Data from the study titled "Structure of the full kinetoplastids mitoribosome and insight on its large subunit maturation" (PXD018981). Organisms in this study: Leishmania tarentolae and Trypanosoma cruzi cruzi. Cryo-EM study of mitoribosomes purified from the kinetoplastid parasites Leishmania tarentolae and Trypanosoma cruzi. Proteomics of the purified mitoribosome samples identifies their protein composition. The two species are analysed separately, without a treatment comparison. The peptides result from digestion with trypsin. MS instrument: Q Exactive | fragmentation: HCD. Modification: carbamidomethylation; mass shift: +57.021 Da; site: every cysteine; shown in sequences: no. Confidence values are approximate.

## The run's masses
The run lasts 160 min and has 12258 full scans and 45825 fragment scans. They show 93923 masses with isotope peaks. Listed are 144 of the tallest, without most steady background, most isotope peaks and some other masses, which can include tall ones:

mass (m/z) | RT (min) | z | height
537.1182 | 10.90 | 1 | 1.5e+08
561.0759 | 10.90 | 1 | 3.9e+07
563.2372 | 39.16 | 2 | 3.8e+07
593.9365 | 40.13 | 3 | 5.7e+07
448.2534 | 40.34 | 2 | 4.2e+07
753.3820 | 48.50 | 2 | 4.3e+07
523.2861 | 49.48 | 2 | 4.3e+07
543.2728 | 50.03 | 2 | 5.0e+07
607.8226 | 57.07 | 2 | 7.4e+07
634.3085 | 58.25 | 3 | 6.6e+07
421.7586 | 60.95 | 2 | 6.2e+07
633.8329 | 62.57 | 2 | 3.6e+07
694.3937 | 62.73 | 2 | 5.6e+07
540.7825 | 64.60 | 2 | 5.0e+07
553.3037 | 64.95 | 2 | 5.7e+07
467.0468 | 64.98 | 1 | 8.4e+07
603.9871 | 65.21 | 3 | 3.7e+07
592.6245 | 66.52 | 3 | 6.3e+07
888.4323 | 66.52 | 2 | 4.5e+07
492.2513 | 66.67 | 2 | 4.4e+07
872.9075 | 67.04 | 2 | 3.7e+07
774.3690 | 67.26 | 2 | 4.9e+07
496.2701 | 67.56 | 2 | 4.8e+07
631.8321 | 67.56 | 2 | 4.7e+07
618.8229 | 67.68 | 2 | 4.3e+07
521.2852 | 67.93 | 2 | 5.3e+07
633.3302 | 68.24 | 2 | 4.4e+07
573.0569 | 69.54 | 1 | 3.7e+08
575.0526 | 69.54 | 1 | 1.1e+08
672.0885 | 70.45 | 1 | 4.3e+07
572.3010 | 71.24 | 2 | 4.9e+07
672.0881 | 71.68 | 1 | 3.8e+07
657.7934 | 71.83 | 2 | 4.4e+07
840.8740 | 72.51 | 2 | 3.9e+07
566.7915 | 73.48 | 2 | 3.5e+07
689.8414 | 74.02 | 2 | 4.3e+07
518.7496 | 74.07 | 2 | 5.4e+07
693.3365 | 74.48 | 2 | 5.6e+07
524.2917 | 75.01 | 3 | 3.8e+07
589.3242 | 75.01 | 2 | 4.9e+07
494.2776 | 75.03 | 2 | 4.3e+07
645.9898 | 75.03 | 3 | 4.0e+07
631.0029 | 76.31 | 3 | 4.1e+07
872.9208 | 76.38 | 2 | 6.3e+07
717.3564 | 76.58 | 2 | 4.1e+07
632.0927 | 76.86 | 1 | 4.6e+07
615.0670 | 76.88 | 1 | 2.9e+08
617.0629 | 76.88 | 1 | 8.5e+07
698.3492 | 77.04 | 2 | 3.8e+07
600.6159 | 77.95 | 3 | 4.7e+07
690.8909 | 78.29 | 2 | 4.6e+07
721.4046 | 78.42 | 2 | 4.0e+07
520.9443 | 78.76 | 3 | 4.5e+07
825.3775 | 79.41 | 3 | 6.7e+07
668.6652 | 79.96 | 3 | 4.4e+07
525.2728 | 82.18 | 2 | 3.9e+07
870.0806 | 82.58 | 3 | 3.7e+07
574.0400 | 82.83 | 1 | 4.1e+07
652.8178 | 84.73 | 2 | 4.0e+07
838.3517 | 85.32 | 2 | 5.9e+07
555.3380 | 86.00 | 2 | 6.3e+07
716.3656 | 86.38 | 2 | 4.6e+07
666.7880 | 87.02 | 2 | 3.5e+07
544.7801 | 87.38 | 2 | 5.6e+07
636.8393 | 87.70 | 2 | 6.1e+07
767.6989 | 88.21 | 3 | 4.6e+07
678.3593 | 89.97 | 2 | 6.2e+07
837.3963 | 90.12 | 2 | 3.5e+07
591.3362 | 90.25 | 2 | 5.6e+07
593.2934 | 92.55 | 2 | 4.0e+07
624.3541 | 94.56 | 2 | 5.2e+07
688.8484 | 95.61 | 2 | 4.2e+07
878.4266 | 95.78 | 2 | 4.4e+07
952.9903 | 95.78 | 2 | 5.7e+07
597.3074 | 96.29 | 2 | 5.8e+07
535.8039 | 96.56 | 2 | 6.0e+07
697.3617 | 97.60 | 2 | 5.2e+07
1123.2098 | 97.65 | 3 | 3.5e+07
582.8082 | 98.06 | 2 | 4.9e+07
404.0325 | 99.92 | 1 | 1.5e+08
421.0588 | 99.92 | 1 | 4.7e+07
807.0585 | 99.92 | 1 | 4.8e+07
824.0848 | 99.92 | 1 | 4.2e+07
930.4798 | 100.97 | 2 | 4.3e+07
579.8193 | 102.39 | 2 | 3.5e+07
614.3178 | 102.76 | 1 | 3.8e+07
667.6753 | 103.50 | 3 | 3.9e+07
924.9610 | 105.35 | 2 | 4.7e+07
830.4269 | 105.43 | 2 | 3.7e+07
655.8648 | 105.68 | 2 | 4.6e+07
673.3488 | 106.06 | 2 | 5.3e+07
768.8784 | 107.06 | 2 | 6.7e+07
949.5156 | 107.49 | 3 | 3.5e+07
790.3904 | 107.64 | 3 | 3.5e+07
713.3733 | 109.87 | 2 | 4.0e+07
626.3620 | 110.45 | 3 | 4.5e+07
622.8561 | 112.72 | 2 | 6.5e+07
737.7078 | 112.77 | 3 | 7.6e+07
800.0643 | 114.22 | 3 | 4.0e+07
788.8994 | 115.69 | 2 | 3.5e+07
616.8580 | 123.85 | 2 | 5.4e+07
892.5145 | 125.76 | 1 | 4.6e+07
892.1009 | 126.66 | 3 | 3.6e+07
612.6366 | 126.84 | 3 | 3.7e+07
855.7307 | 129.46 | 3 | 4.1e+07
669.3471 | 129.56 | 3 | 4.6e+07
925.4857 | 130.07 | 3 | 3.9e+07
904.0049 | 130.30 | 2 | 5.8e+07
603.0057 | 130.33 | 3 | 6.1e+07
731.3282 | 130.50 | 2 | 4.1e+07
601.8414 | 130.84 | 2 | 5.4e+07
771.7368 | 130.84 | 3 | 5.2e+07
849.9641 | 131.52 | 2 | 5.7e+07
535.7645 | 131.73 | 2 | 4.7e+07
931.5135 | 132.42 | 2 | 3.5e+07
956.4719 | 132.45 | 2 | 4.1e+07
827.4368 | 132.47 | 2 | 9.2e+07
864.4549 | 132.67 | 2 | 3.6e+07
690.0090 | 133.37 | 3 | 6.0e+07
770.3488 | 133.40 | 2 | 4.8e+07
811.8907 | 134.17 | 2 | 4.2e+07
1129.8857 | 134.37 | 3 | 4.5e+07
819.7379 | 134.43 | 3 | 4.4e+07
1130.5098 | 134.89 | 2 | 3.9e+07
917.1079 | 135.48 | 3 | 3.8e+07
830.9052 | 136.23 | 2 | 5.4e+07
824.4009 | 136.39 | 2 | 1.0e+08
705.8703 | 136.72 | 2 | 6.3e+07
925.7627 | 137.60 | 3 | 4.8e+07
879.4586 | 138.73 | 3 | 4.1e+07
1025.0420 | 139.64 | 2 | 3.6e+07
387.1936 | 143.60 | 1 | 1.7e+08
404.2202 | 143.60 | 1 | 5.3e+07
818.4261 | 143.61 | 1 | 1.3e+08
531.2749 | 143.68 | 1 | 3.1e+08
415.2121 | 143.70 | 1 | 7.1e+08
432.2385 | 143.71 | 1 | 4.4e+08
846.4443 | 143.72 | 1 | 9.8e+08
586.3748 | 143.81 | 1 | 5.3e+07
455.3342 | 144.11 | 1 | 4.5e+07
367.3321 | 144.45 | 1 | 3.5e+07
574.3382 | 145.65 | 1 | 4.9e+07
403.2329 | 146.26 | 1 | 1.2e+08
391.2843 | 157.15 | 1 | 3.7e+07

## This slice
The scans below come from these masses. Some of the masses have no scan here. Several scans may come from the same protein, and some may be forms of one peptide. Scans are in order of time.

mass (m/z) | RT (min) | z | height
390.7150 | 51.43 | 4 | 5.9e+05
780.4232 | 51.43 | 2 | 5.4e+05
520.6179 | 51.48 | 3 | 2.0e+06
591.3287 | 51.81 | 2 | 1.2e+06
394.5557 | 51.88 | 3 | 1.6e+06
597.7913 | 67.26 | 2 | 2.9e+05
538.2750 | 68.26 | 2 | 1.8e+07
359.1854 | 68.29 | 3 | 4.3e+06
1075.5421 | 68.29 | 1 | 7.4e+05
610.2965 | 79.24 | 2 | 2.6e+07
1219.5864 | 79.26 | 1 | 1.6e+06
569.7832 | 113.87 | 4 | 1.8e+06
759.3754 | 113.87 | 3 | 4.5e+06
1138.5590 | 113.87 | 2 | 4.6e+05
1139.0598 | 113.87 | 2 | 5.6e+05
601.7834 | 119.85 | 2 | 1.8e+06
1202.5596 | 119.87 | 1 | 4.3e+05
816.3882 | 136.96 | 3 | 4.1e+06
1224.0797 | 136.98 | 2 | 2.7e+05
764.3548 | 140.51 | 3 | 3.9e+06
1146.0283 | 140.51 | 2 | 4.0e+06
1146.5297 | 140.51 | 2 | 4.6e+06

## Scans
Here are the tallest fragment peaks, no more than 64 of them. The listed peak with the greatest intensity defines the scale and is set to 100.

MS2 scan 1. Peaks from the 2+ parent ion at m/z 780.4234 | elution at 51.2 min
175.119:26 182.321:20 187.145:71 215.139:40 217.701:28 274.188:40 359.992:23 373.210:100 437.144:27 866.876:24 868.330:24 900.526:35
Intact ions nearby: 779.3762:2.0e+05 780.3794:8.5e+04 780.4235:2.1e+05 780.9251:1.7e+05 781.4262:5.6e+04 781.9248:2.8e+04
Fragment ions: 175.119 -> y1 | 187.145 -> a2 | 215.139 -> b2 | 274.188 -> y2 | 900.526 -> y8
Candidates:
1. TLDSDKANKLAEVR	highly likely, 90%
Protein: Uncharacterized protein (LtaPh_2117000, A0A640KFB9)

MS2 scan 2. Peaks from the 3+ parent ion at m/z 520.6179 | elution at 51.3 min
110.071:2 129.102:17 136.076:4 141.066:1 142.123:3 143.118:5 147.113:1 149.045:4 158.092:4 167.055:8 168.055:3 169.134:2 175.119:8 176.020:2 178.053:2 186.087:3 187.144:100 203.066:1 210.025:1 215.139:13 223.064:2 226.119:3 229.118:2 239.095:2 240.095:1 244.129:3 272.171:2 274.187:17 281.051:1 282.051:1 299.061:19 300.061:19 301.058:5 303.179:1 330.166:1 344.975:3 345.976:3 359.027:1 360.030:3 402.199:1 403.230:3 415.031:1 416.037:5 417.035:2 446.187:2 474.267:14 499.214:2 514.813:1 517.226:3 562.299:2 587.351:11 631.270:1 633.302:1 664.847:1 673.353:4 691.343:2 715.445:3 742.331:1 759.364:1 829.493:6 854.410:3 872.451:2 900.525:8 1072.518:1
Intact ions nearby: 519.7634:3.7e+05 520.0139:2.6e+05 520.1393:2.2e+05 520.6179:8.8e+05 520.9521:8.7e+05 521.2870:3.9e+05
The same neutral mass as scan 1, in a different charge state and at about the same time. Shared peaks include scan 1's b2, y1, y2 and y8.
Fragment ions: 158.092 -> y1-NH3 | 175.119 -> y1 | 186.087 -> internal AN | 187.144 -> a2 | 203.066 -> internal DS | 215.139 -> b2 | 229.118 -> internal LD | 244.129 -> internal DK | 274.187 -> y2 | 330.166 -> b3 | 402.199 -> internal SDKA | 403.230 -> y3 | 446.187 -> internal DSDK | 474.267 -> y4 | 514.813 -> y9++ | 587.351 -> y5 | 664.847 -> y12-NH3++ | 673.353 -> y12++ | 715.445 -> y6 | 829.493 -> y7 | 900.525 -> y8
Candidates:
1. TLDSDKANKLAEVR	almost certain, 99%
Protein: Uncharacterized protein (LtaPh_2117000, A0A640KFB9)

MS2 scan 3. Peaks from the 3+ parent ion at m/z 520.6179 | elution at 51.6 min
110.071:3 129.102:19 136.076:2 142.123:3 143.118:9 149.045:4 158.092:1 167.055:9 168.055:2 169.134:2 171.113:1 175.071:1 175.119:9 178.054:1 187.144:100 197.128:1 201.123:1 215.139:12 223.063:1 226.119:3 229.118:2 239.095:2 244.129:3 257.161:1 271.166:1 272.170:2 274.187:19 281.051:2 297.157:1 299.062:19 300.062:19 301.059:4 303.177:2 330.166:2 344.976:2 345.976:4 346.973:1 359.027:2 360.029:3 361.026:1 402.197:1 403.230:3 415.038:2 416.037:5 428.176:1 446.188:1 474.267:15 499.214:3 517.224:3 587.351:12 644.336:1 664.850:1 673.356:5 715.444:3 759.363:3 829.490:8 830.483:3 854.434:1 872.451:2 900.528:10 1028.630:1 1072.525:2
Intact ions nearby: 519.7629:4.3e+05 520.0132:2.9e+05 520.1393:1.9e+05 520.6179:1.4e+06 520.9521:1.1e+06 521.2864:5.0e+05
Same precursor as scan 2 and at about the same time. The peaks in common include that scan's y2, y3, y4, y5, y6, y7, y8 and y12++.
Fragment ions: 158.092 -> y1-NH3 | 175.119 -> y1 | 187.144 -> a2 | 197.128 -> b2-H2O | 201.123 -> internal LD-CO | 215.139 -> b2 | 229.118 -> internal LD | 244.129 -> internal DK | 257.161 -> y2-NH3 | 274.187 -> y2 | 330.166 -> b3 | 402.197 -> internal SDKA | 403.230 -> y3 | 446.188 -> internal DSDK | 474.267 -> y4 | 587.351 -> y5 | 664.850 -> y12-NH3++ | 673.356 -> y12++ | 715.444 -> y6 | 829.490 -> y7 | 900.528 -> y8 | 1028.630 -> y9
Candidates:
1. TLDSDKANKLAEVR	almost certain, 99%
Protein: Uncharacterized protein (LtaPh_2117000, A0A640KFB9)

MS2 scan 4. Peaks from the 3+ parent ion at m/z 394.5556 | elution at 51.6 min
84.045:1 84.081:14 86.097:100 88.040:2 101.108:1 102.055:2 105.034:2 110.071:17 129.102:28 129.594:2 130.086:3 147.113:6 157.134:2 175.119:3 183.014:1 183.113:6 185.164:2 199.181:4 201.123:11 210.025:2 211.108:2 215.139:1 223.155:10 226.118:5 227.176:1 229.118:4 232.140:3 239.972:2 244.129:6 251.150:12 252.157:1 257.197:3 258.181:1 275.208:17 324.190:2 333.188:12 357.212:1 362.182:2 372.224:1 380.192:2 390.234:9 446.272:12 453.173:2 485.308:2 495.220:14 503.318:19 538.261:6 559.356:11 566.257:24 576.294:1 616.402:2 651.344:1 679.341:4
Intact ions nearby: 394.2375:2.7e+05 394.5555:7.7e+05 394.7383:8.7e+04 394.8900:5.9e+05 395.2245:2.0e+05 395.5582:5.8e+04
Fragment ions: 84.045 -> imm E-H2O | 84.081 -> imm K-NH3 | 86.097 -> imm L/I | 88.040 -> imm D | 101.108 -> imm K | 102.055 -> imm E | 110.071 -> imm H | 129.102 -> y1-H2O | 129.594 -> y2-NH3++ | 130.086 -> y1-NH3 | 147.113 -> y1 | 199.181 -> internal IL-CO | 201.123 -> internal LD-CO | 223.155 -> a2 | 227.176 -> internal IL | 229.118 -> internal LD | 244.129 -> internal DK | 251.150 -> b2 | 257.197 -> y2-H2O | 258.181 -> y2-NH3 | 275.208 -> y2 | 357.212 -> internal LDK | 362.182 -> b3-H2O | 372.224 -> y3-H2O | 380.192 -> b3 | 390.234 -> y3 | 485.308 -> y4-H2O | 495.220 -> b4 | 503.318 -> y4 | 538.261 -> a5 | 566.257 -> b5 | 616.402 -> y5 | 651.344 -> a6 | 679.341 -> b6
Candidates:
1. HIEDAILDKK	almost certain, 99%
Protein: Uncharacterized protein (LtaPh_2117000, A0A640KFB9)

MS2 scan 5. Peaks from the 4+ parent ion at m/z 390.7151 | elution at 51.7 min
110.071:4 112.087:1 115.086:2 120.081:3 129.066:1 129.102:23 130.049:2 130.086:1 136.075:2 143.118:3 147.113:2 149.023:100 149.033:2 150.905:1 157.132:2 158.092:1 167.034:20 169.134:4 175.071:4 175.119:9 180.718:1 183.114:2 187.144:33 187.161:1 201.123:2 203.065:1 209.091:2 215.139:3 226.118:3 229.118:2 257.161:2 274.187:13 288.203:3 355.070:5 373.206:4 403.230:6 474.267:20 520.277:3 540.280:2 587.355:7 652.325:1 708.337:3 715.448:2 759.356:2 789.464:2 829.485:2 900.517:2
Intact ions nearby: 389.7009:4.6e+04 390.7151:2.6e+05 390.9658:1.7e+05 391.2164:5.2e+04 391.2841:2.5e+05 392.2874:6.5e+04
Same neutral mass as scan 2, at another charge and at about the same time. The peaks in common include scan 2's y1, y2, y3, y4, y5, y6, y7 and y8.
Fragment ions: 112.087 -> imm R-NH3 | 158.092 -> y1-NH3 | 175.119 -> y1 | 187.144 -> a2 | 215.139 -> b2 | 257.161 -> y2-NH3 | 274.187 -> y2 | 403.230 -> y3 | 474.267 -> y4 | 587.355 -> y5 | 715.448 -> y6 | 829.485 -> y7 | 900.517 -> y8
Candidates:
1. TLDSDKANKLAEVR	almost certain, 99%
Protein: Uncharacterized protein (LtaPh_2117000, A0A640KFB9)

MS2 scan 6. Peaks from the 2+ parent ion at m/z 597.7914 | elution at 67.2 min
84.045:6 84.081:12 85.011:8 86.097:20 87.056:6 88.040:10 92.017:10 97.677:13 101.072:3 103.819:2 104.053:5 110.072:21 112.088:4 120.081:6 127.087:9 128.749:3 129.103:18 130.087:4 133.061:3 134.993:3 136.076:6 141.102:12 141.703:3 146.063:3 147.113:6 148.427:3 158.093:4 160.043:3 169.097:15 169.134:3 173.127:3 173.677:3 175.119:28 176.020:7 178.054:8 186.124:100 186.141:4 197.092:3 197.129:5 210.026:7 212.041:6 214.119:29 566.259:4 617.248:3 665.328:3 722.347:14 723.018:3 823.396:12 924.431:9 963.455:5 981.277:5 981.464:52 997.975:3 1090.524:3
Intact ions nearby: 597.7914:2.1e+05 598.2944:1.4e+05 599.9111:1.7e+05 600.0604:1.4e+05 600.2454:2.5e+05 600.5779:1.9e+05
Fragment ions: 84.045 -> imm E-H2O | 87.056 -> a1 | 88.040 -> imm D | 112.088 -> imm R-NH3 | 120.081 -> imm F | 158.093 -> y1-NH3 | 175.119 -> y1 | 186.124 -> a2 | 197.092 -> b2-NH3 | 214.119 -> b2 | 566.259 -> y4 | 665.328 -> y5 | 722.347 -> y6 | 823.396 -> y7 | 963.455 -> y9-H2O | 981.464 -> y9
Candidates:
1. NVGTTGVEFDR	almost certain, 99%
Protein: Uncharacterized protein (LtaPh_2117000, A0A640KFB9)

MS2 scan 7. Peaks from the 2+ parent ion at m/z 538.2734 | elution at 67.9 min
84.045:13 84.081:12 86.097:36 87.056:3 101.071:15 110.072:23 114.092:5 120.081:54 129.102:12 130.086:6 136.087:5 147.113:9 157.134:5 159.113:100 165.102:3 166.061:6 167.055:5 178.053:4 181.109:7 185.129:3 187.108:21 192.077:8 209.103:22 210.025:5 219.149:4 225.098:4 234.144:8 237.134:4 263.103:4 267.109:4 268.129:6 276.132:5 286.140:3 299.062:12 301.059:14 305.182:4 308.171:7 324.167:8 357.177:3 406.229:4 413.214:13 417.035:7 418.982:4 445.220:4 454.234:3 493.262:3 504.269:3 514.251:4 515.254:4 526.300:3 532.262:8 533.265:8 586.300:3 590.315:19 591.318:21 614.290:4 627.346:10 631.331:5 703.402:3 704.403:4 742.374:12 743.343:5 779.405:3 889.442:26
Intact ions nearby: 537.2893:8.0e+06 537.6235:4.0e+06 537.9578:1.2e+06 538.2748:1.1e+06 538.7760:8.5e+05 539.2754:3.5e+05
Fragment ions: 84.045 -> imm E-H2O | 84.081 -> imm K-NH3 | 86.097 -> imm L/I | 110.072 -> imm H | 120.081 -> imm F | 129.102 -> y1-H2O | 130.086 -> y1-NH3 | 147.113 -> y1 | 159.113 -> a2 | 187.108 -> b2 | 263.103 -> internal FD | 267.109 -> internal HE | 413.214 -> y3 | 445.220 -> y7++ | 526.300 -> y4 | 627.346 -> y5 | 742.374 -> y6 | 889.442 -> y7
Candidates:
1. SVFDTLHEK	almost certain, 99%
Protein: Uncharacterized protein (LtaPh_2117000, A0A640KFB9)
Probable second peptide in the scan: AHVSHVFQLPSTASK (3+), giving 209.103 -> b2 | 234.144 -> y2 | 305.182 -> y3 | 308.171 -> b3 | 406.229 -> y4 | 493.262 -> y5 | 532.262 -> b5 | 590.315 -> y6 | 631.331 -> b6 | 703.402 -> y7

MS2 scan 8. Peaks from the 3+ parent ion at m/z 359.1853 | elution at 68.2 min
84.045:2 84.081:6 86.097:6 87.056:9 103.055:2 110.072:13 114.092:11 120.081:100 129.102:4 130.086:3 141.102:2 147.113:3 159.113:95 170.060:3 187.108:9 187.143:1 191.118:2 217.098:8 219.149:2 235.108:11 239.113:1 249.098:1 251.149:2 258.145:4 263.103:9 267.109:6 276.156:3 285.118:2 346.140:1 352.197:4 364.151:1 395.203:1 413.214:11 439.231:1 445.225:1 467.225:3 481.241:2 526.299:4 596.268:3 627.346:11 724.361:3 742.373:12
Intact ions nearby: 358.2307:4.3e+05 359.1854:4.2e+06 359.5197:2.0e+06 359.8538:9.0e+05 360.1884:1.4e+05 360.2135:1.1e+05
Same neutral mass as scan 7, in a different charge state and at about the same time. Recurring here: scan 7's b2, y1, y3, y4, y5, y6 and y7++.
Fragment ions: 84.045 -> imm E-H2O | 84.081 -> imm K-NH3 | 86.097 -> imm L/I | 110.072 -> imm H | 120.081 -> imm F | 129.102 -> y1-H2O | 130.086 -> y1-NH3 | 147.113 -> y1 | 159.113 -> a2 | 187.108 -> b2 | 235.108 -> internal FD-CO | 239.113 -> internal HE-CO | 249.098 -> internal HE-H2O | 251.149 -> internal LH | 258.145 -> y2-H2O | 263.103 -> internal FD | 267.109 -> internal HE | 276.156 -> y2 | 346.140 -> internal FDT-H2O | 352.197 -> internal TLH | 364.151 -> internal FDT | 395.203 -> y3-H2O | 413.214 -> y3 | 445.225 -> y7++ | 467.225 -> internal DTLH | 481.241 -> internal TLHE | 526.299 -> y4 | 627.346 -> y5 | 724.361 -> y6-H2O | 742.373 -> y6
Candidates:
1. SVFDTLHEK	almost certain, 99%
Protein: Uncharacterized protein (LtaPh_2117000, A0A640KFB9)

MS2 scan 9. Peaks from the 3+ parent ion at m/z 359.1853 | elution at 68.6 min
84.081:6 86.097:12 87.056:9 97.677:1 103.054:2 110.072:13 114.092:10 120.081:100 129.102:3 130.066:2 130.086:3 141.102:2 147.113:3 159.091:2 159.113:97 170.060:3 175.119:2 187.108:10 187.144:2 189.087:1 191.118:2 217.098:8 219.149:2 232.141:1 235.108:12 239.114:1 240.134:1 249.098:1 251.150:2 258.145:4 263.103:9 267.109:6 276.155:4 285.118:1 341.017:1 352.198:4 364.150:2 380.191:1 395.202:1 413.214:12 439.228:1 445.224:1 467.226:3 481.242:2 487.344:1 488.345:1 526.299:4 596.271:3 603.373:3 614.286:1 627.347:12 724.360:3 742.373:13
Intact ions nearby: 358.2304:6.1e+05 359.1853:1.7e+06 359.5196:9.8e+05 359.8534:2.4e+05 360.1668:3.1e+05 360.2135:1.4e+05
Same precursor as scan 8 and at about the same time. The peaks in common include scan 8's b2, y1, y2, y3, y4, y5, y6 and y7++.
Fragment ions: 84.081 -> imm K-NH3 | 86.097 -> imm L/I | 110.072 -> imm H | 120.081 -> imm F | 129.102 -> y1-H2O | 130.086 -> y1-NH3 | 147.113 -> y1 | 159.113 -> a2 | 187.108 -> b2 | 235.108 -> internal FD-CO | 239.114 -> internal HE-CO | 249.098 -> internal HE-H2O | 251.150 -> internal LH | 258.145 -> y2-H2O | 263.103 -> internal FD | 267.109 -> internal HE | 276.155 -> y2 | 352.198 -> internal TLH | 364.150 -> internal FDT | 380.191 -> internal LHE | 395.202 -> y3-H2O | 413.214 -> y3 | 445.224 -> y7++ | 467.226 -> internal DTLH | 481.242 -> internal TLHE | 526.299 -> y4 | 627.347 -> y5 | 724.360 -> y6-H2O | 742.373 -> y6
Candidates:
1. SVFDTLHEK	almost certain, 99%
Protein: Uncharacterized protein (LtaPh_2117000, A0A640KFB9)

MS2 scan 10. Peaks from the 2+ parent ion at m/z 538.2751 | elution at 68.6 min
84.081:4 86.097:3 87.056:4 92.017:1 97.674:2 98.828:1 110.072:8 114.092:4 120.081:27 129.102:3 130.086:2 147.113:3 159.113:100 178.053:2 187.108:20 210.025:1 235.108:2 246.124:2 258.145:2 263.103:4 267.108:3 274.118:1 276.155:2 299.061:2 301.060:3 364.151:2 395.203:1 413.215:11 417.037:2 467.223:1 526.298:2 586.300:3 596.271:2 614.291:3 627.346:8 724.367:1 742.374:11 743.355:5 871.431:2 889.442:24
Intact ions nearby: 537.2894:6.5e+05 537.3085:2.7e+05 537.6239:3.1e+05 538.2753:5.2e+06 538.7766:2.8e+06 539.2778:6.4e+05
The same neutral mass as scan 8, in a different charge state and at about the same time. The peaks in common include scan 8's b2, y1, y2, y3, y4, y5 and y6.
Fragment ions: 84.081 -> imm K-NH3 | 86.097 -> imm L/I | 110.072 -> imm H | 120.081 -> imm F | 129.102 -> y1-H2O | 130.086 -> y1-NH3 | 147.113 -> y1 | 159.113 -> a2 | 187.108 -> b2 | 235.108 -> internal FD-CO | 258.145 -> y2-H2O | 263.103 -> internal FD | 267.108 -> internal HE | 276.155 -> y2 | 364.151 -> internal FDT | 395.203 -> y3-H2O | 413.215 -> y3 | 467.223 -> internal DTLH | 526.298 -> y4 | 627.346 -> y5 | 724.367 -> y6-H2O | 742.374 -> y6 | 871.431 -> y7-H2O | 889.442 -> y7
Candidates:
1. SVFDTLHEK	almost certain, 99%
Protein: Uncharacterized protein (LtaPh_2117000, A0A640KFB9)

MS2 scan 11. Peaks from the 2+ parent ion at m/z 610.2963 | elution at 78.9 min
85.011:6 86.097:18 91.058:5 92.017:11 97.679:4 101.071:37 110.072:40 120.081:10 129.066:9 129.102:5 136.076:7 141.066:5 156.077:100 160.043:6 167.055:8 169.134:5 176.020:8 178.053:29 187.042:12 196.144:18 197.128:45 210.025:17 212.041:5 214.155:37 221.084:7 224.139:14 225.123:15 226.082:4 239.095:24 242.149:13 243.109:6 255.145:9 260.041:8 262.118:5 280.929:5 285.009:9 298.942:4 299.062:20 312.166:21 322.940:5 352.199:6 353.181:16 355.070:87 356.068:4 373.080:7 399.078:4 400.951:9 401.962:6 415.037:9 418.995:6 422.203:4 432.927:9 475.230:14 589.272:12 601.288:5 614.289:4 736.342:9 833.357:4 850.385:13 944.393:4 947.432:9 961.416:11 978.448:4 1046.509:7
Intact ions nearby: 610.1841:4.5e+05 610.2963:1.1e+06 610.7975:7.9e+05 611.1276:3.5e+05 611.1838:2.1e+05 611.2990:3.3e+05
Fragment ions: 86.097 -> imm L/I | 101.071 -> a1 | 110.072 -> imm H | 120.081 -> imm F | 136.076 -> imm Y | 156.077 -> y1 | 214.155 -> a2 | 224.139 -> b2-H2O | 225.123 -> b2-NH3 | 242.149 -> b2 | 243.109 -> internal QN | 255.145 -> y2 | 262.118 -> internal NF | 312.166 -> y3 | 352.199 -> b3-H2O | 353.181 -> b3-NH3 | 475.230 -> y4 | 589.272 -> y5 | 601.288 -> prec-H2O++ | 614.289 -> b5-NH3 | 736.342 -> y6 | 833.357 -> y7-NH3 | 850.385 -> y7 | 947.432 -> b8-H2O | 961.416 -> y8-NH3 | 978.448 -> y8 | 1046.509 -> b9-H2O
Candidates:
1. QLQNFNYGVH	almost certain, 99%
Protein: Uncharacterized protein (LtaPh_2117000, A0A640KFB9)

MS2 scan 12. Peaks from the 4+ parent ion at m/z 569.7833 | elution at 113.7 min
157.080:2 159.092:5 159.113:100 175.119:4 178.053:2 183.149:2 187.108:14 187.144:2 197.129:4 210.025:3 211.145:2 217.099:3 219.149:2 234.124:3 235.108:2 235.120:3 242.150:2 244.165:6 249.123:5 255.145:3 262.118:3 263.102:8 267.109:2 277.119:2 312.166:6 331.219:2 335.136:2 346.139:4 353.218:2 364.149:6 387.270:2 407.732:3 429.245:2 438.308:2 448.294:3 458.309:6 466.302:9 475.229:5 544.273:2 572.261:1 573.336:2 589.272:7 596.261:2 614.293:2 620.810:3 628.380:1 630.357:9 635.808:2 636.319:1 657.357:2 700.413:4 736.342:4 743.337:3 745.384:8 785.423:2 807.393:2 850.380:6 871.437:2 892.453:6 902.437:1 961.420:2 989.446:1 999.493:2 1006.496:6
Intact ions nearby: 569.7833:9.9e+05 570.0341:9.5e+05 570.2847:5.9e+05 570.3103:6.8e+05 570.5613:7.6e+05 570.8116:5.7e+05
Compared with scan 11, this peptide measures about 1056.53 Da heavier. Shared peaks include that scan's y2, y3, y4, y5, y6 and y7.
Fragment ions: 159.113 -> a2 | 187.108 -> b2 | 234.124 -> internal NF-CO | 235.108 -> internal FD-CO | 242.150 -> internal QL | 255.145 -> y2 | 262.118 -> internal NF | 263.102 -> internal FD | 267.109 -> internal HE | 312.166 -> y3 | 335.136 -> internal NYG | 346.139 -> internal FDT-H2O | 364.149 -> internal FDT | 475.229 -> y4 | 589.272 -> y5 | 736.342 -> y6 | 807.393 -> y13++ | 850.380 -> y7 | 961.420 -> y8-NH3
Candidates:
1. SVFDTLHEKQLQNFNYGVH	highly likely, 90%
Protein: Uncharacterized protein (LtaPh_2117000, A0A640KFB9)

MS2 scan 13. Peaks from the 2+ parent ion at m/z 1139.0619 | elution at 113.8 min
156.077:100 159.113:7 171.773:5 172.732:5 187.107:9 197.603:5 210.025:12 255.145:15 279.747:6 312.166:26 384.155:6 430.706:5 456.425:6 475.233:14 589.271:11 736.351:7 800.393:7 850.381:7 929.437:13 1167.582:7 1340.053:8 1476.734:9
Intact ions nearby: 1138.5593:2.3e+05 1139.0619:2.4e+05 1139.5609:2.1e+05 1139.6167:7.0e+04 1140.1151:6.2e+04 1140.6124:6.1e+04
Fragment ions: 156.077 -> y1 | 159.113 -> a2 | 187.107 -> b2 | 255.145 -> y2 | 312.166 -> y3 | 475.233 -> y4 | 589.271 -> y5 | 736.351 -> y6 | 800.393 -> b7 | 850.381 -> y7 | 929.437 -> b8 | 1167.582 -> b10-H2O | 1476.734 -> y12
Candidates:
1. SVFDTLHEKQLQNFNYGVH at M+1	almost certain, 99%
Protein: Uncharacterized protein (LtaPh_2117000, A0A640KFB9)

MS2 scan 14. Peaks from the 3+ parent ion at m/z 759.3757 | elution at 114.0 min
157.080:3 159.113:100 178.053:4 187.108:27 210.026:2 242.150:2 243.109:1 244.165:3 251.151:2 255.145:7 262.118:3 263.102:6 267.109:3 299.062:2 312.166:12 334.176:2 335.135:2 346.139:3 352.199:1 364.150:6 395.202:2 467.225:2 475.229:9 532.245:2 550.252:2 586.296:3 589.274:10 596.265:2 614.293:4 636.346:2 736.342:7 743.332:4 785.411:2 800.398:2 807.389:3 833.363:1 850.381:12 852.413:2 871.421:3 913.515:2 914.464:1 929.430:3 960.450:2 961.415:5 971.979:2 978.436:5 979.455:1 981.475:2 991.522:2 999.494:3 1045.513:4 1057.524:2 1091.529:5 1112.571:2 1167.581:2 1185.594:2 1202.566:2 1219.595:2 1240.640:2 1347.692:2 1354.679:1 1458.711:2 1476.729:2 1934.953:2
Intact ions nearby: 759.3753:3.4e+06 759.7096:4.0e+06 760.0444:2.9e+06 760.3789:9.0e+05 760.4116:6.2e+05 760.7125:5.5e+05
Same neutral mass as scan 12, at another charge and at about the same time. Recurring here: scan 12's b2, y2, y3, y4, y5, y6, y7 and y13++.
Fragment ions: 159.113 -> a2 | 187.108 -> b2 | 242.150 -> internal QL | 243.109 -> internal QN | 251.151 -> internal LH | 255.145 -> y2 | 262.118 -> internal NF | 263.102 -> internal FD | 267.109 -> internal HE | 312.166 -> y3 | 334.176 -> b3 | 335.135 -> internal NYG | 346.139 -> internal FDT-H2O | 352.199 -> internal TLH | 364.150 -> internal FDT | 395.202 -> internal HEK | 467.225 -> internal DTLH | 475.229 -> y4 | 532.245 -> b5-H2O | 550.252 -> b5 | 589.274 -> y5 | 736.342 -> y6 | 800.398 -> b7 | 807.389 -> y13++ | 833.363 -> y7-NH3 | 850.381 -> y7 | 914.464 -> y15++ | 929.430 -> b8 | 961.415 -> y8-NH3 | 971.979 -> y16++ | 978.436 -> y8 | 1045.513 -> y17++ | 1057.524 -> b9 | 1091.529 -> y9 | 1167.581 -> b10-H2O | 1185.594 -> b10 | 1202.566 -> y10-NH3 | 1219.595 -> y10 | 1347.692 -> y11 | 1458.711 -> y12-H2O | 1476.729 -> y12
Candidates:
1. SVFDTLHEKQLQNFNYGVH	almost certain, 99%
Protein: Uncharacterized protein (LtaPh_2117000, A0A640KFB9)

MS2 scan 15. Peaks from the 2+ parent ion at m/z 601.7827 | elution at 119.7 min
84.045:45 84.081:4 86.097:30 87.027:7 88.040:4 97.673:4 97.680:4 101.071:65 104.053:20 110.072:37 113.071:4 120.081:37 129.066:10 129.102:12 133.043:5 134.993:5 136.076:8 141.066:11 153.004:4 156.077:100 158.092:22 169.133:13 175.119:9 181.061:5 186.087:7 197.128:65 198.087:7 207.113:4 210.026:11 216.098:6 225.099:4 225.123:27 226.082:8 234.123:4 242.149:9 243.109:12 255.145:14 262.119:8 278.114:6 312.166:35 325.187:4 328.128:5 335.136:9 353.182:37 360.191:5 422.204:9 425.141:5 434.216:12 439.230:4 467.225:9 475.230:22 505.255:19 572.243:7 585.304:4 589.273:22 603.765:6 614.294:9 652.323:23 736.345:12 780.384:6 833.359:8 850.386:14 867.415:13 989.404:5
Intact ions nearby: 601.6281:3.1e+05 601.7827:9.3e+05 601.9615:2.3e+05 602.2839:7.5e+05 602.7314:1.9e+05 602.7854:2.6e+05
Compared with scan 11, this peptide measures about 17.03 Da lighter. The peaks in common include that scan's y1, y2, y3, y4, y5, y6 and y7. Shifted by that mass: scan 11's b2 to 225.123.
Fragment ions: 84.045 -> a1 | 86.097 -> imm L/I | 101.071 -> imm Q | 110.072 -> imm H | 120.081 -> imm F | 136.076 -> imm Y | 156.077 -> y1 | 197.128 -> a2 | 207.113 -> b2-H2O | 225.123 -> b2 | 234.123 -> internal NF-CO | 242.149 -> internal LQ | 243.109 -> internal QN | 255.145 -> y2 | 262.119 -> internal NF | 278.114 -> internal NY | 312.166 -> y3 | 325.187 -> a3 | 335.136 -> internal NYG | 353.182 -> b3 | 439.230 -> a4 | 467.225 -> b4 | 475.230 -> y4 | 572.243 -> y5-NH3 | 589.273 -> y5 | 614.294 -> b5 | 736.345 -> y6 | 833.359 -> y7-NH3 | 850.386 -> y7
Candidates:
1. (pyro)-QLQNFNYGVH	almost certain, 99%
Protein: Uncharacterized protein (LtaPh_2117000, A0A640KFB9)

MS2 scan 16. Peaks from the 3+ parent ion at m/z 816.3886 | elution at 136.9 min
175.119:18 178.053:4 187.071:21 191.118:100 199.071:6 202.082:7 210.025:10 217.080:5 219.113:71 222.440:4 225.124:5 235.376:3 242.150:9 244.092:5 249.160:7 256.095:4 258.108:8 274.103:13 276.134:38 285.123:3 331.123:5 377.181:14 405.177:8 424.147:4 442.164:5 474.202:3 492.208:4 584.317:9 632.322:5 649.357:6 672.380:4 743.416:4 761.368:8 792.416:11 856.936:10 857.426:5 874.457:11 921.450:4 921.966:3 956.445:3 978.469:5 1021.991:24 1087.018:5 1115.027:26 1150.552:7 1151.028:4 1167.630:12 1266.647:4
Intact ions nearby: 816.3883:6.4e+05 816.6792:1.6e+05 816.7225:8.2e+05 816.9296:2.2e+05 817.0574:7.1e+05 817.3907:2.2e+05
Fragment ions: 175.119 -> y1 | 187.071 -> internal GE | 191.118 -> a2 | 199.071 -> internal ES-H2O | 202.082 -> internal SN | 217.080 -> internal ES | 219.113 -> b2 | 244.092 -> internal NE | 256.095 -> internal GES-H2O | 258.108 -> internal AGE | 274.103 -> internal GES | 276.134 -> b3 | 331.123 -> internal ESN | 377.181 -> a4 | 405.177 -> b4 | 474.202 -> b5-H2O | 492.208 -> b5 | 584.317 -> y9++ | 632.322 -> y5-NH3 | 649.357 -> y5 | 761.368 -> y6-NH3 | 792.416 -> y13++ | 856.936 -> y14++ | 874.457 -> y7-NH3 | 921.450 -> y15++ | 978.469 -> y16++ | 1021.991 -> y17++ | 1115.027 -> y19++ | 1150.552 -> y20++ | 1167.630 -> y9
Candidates:
1. FAGESNEESTLDYLLENFGRR	almost certain, 99%
Protein: Uncharacterized protein (LtaPh_2117000, A0A640KFB9)

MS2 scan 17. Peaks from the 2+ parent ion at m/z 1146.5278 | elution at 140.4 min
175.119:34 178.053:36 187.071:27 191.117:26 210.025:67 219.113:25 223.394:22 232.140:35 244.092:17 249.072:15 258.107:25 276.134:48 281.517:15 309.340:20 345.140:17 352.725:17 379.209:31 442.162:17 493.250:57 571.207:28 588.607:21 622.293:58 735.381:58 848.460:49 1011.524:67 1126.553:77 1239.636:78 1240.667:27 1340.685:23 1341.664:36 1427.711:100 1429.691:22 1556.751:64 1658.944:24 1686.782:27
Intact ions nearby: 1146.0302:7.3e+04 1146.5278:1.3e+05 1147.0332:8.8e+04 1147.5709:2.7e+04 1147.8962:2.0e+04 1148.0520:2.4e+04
Fragment ions: 175.119 -> y1 | 187.071 -> internal GE | 191.117 -> a2 | 219.113 -> b2 | 232.140 -> y2 | 244.092 -> internal NE | 258.107 -> internal AGE | 276.134 -> b3 | 345.140 -> internal AGES | 379.209 -> y3 | 493.250 -> y4 | 622.293 -> y5 | 735.381 -> y6 | 848.460 -> y7 | 1011.524 -> y8 | 1126.553 -> y9 | 1239.636 -> y10 | 1340.685 -> y11 | 1427.711 -> y12 | 1556.751 -> y13
Candidates:
1. FAGESNEESTLDYLLENFGR at M+1	almost certain, 99%
Protein: Uncharacterized protein (LtaPh_2117000, A0A640KFB9)

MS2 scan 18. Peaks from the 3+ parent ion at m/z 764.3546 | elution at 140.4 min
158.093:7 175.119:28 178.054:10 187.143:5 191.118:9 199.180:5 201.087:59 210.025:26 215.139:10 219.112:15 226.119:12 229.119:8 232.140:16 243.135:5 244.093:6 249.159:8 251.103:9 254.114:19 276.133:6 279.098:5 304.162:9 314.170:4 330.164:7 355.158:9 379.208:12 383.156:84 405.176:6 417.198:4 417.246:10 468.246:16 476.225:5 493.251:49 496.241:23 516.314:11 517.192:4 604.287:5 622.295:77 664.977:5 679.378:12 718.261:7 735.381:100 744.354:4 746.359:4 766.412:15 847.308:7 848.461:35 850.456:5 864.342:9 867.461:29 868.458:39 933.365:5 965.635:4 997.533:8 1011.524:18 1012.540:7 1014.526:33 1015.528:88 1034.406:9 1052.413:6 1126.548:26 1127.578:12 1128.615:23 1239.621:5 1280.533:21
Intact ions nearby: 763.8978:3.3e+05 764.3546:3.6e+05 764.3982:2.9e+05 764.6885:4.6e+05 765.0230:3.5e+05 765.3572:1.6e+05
Relative to scan 16, this peptide measures about 156.10 Da lighter. Recurring here: scan 16's b2, b3, b4 and y1. Moved by the same mass: scan 16's y5 to 493.251 (y4 here), y9 to 1011.524 (y8 here).
Fragment ions: 158.093 -> y1-NH3 | 175.119 -> y1 | 187.143 -> internal TL-CO | 191.118 -> a2 | 215.139 -> internal TL | 219.112 -> b2 | 229.119 -> internal LD | 232.140 -> y2 | 243.135 -> internal LE | 244.093 -> internal NE | 251.103 -> internal DY-CO | 276.133 -> b3 | 279.098 -> internal DY | 330.164 -> internal TLD | 379.208 -> y3 | 405.176 -> b4 | 417.198 -> internal STLD | 476.225 -> y4-NH3 | 493.251 -> y4 | 604.287 -> y5-H2O | 622.295 -> y5 | 718.261 -> b7-NH3 | 735.381 -> y6 | 847.308 -> b8-NH3 | 848.461 -> y7 | 864.342 -> b8 | 933.365 -> b9-H2O | 1011.524 -> y8 | 1034.406 -> b10-H2O | 1052.413 -> b10 | 1126.548 -> y9 | 1239.621 -> y10 | 1280.533 -> b12
Candidates:
1. FAGESNEESTLDYLLENFGR	almost certain, 99%
Protein: Uncharacterized protein (LtaPh_2117000, A0A640KFB9)
Probable second peptide in the scan: QAAEIFTSYVLER (2+), giving 304.162 -> y2 | 417.246 -> y3 | 516.314 -> y4 | 679.378 -> y5 | 766.412 -> y6 | 867.461 -> y7 | 1014.526 -> y8

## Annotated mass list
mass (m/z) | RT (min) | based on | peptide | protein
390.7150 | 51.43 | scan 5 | TLDSDKANKLAEVR | Uncharacterized protein (A0A640KFB9)
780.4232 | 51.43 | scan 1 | TLDSDKANKLAEVR | Uncharacterized protein (A0A640KFB9)
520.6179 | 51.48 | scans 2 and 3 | TLDSDKANKLAEVR | Uncharacterized protein (A0A640KFB9)
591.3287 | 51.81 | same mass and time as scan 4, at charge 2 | HIEDAILDKK | Uncharacterized protein (A0A640KFB9)
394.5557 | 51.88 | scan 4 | HIEDAILDKK | Uncharacterized protein (A0A640KFB9)
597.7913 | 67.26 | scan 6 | NVGTTGVEFDR | Uncharacterized protein (A0A640KFB9)
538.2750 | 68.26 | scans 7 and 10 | SVFDTLHEK | Uncharacterized protein (A0A640KFB9)
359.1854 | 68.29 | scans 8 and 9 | SVFDTLHEK | Uncharacterized protein (A0A640KFB9)
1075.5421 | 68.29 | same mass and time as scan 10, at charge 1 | SVFDTLHEK | Uncharacterized protein (A0A640KFB9)
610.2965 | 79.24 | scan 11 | QLQNFNYGVH | Uncharacterized protein (A0A640KFB9)
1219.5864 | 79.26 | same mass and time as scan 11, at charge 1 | QLQNFNYGVH | Uncharacterized protein (A0A640KFB9)
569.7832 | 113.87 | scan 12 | SVFDTLHEKQLQNFNYGVH | Uncharacterized protein (A0A640KFB9)
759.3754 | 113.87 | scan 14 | SVFDTLHEKQLQNFNYGVH | Uncharacterized protein (A0A640KFB9)
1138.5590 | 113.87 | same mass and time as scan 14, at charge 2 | SVFDTLHEKQLQNFNYGVH | Uncharacterized protein (A0A640KFB9)
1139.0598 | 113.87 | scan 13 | SVFDTLHEKQLQNFNYGVH at M+1 | Uncharacterized protein (A0A640KFB9)
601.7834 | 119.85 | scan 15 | (pyro)-QLQNFNYGVH | Uncharacterized protein (A0A640KFB9)
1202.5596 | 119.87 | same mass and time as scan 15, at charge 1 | (pyro)-QLQNFNYGVH | Uncharacterized protein (A0A640KFB9)
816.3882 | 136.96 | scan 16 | FAGESNEESTLDYLLENFGRR | Uncharacterized protein (A0A640KFB9)
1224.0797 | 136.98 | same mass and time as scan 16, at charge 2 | FAGESNEESTLDYLLENFGRR | Uncharacterized protein (A0A640KFB9)
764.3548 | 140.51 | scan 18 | FAGESNEESTLDYLLENFGR | Uncharacterized protein (A0A640KFB9)
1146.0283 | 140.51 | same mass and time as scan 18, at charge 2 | FAGESNEESTLDYLLENFGR | Uncharacterized protein (A0A640KFB9)
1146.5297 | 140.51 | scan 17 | FAGESNEESTLDYLLENFGR at M+1 | Uncharacterized protein (A0A640KFB9)

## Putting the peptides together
- Scans 1, 2, 3, 4, 5, 6, 7, 8, 9, 10, 11, 12, 13, 14, 15, 16, 17 and 18: 8 peptides of Uncharacterized protein (LtaPh_2117000, A0A640KFB9). These scans cover residues 435-444, 452-472, 478-488, 501-514 and 526-544 of its 544 residues.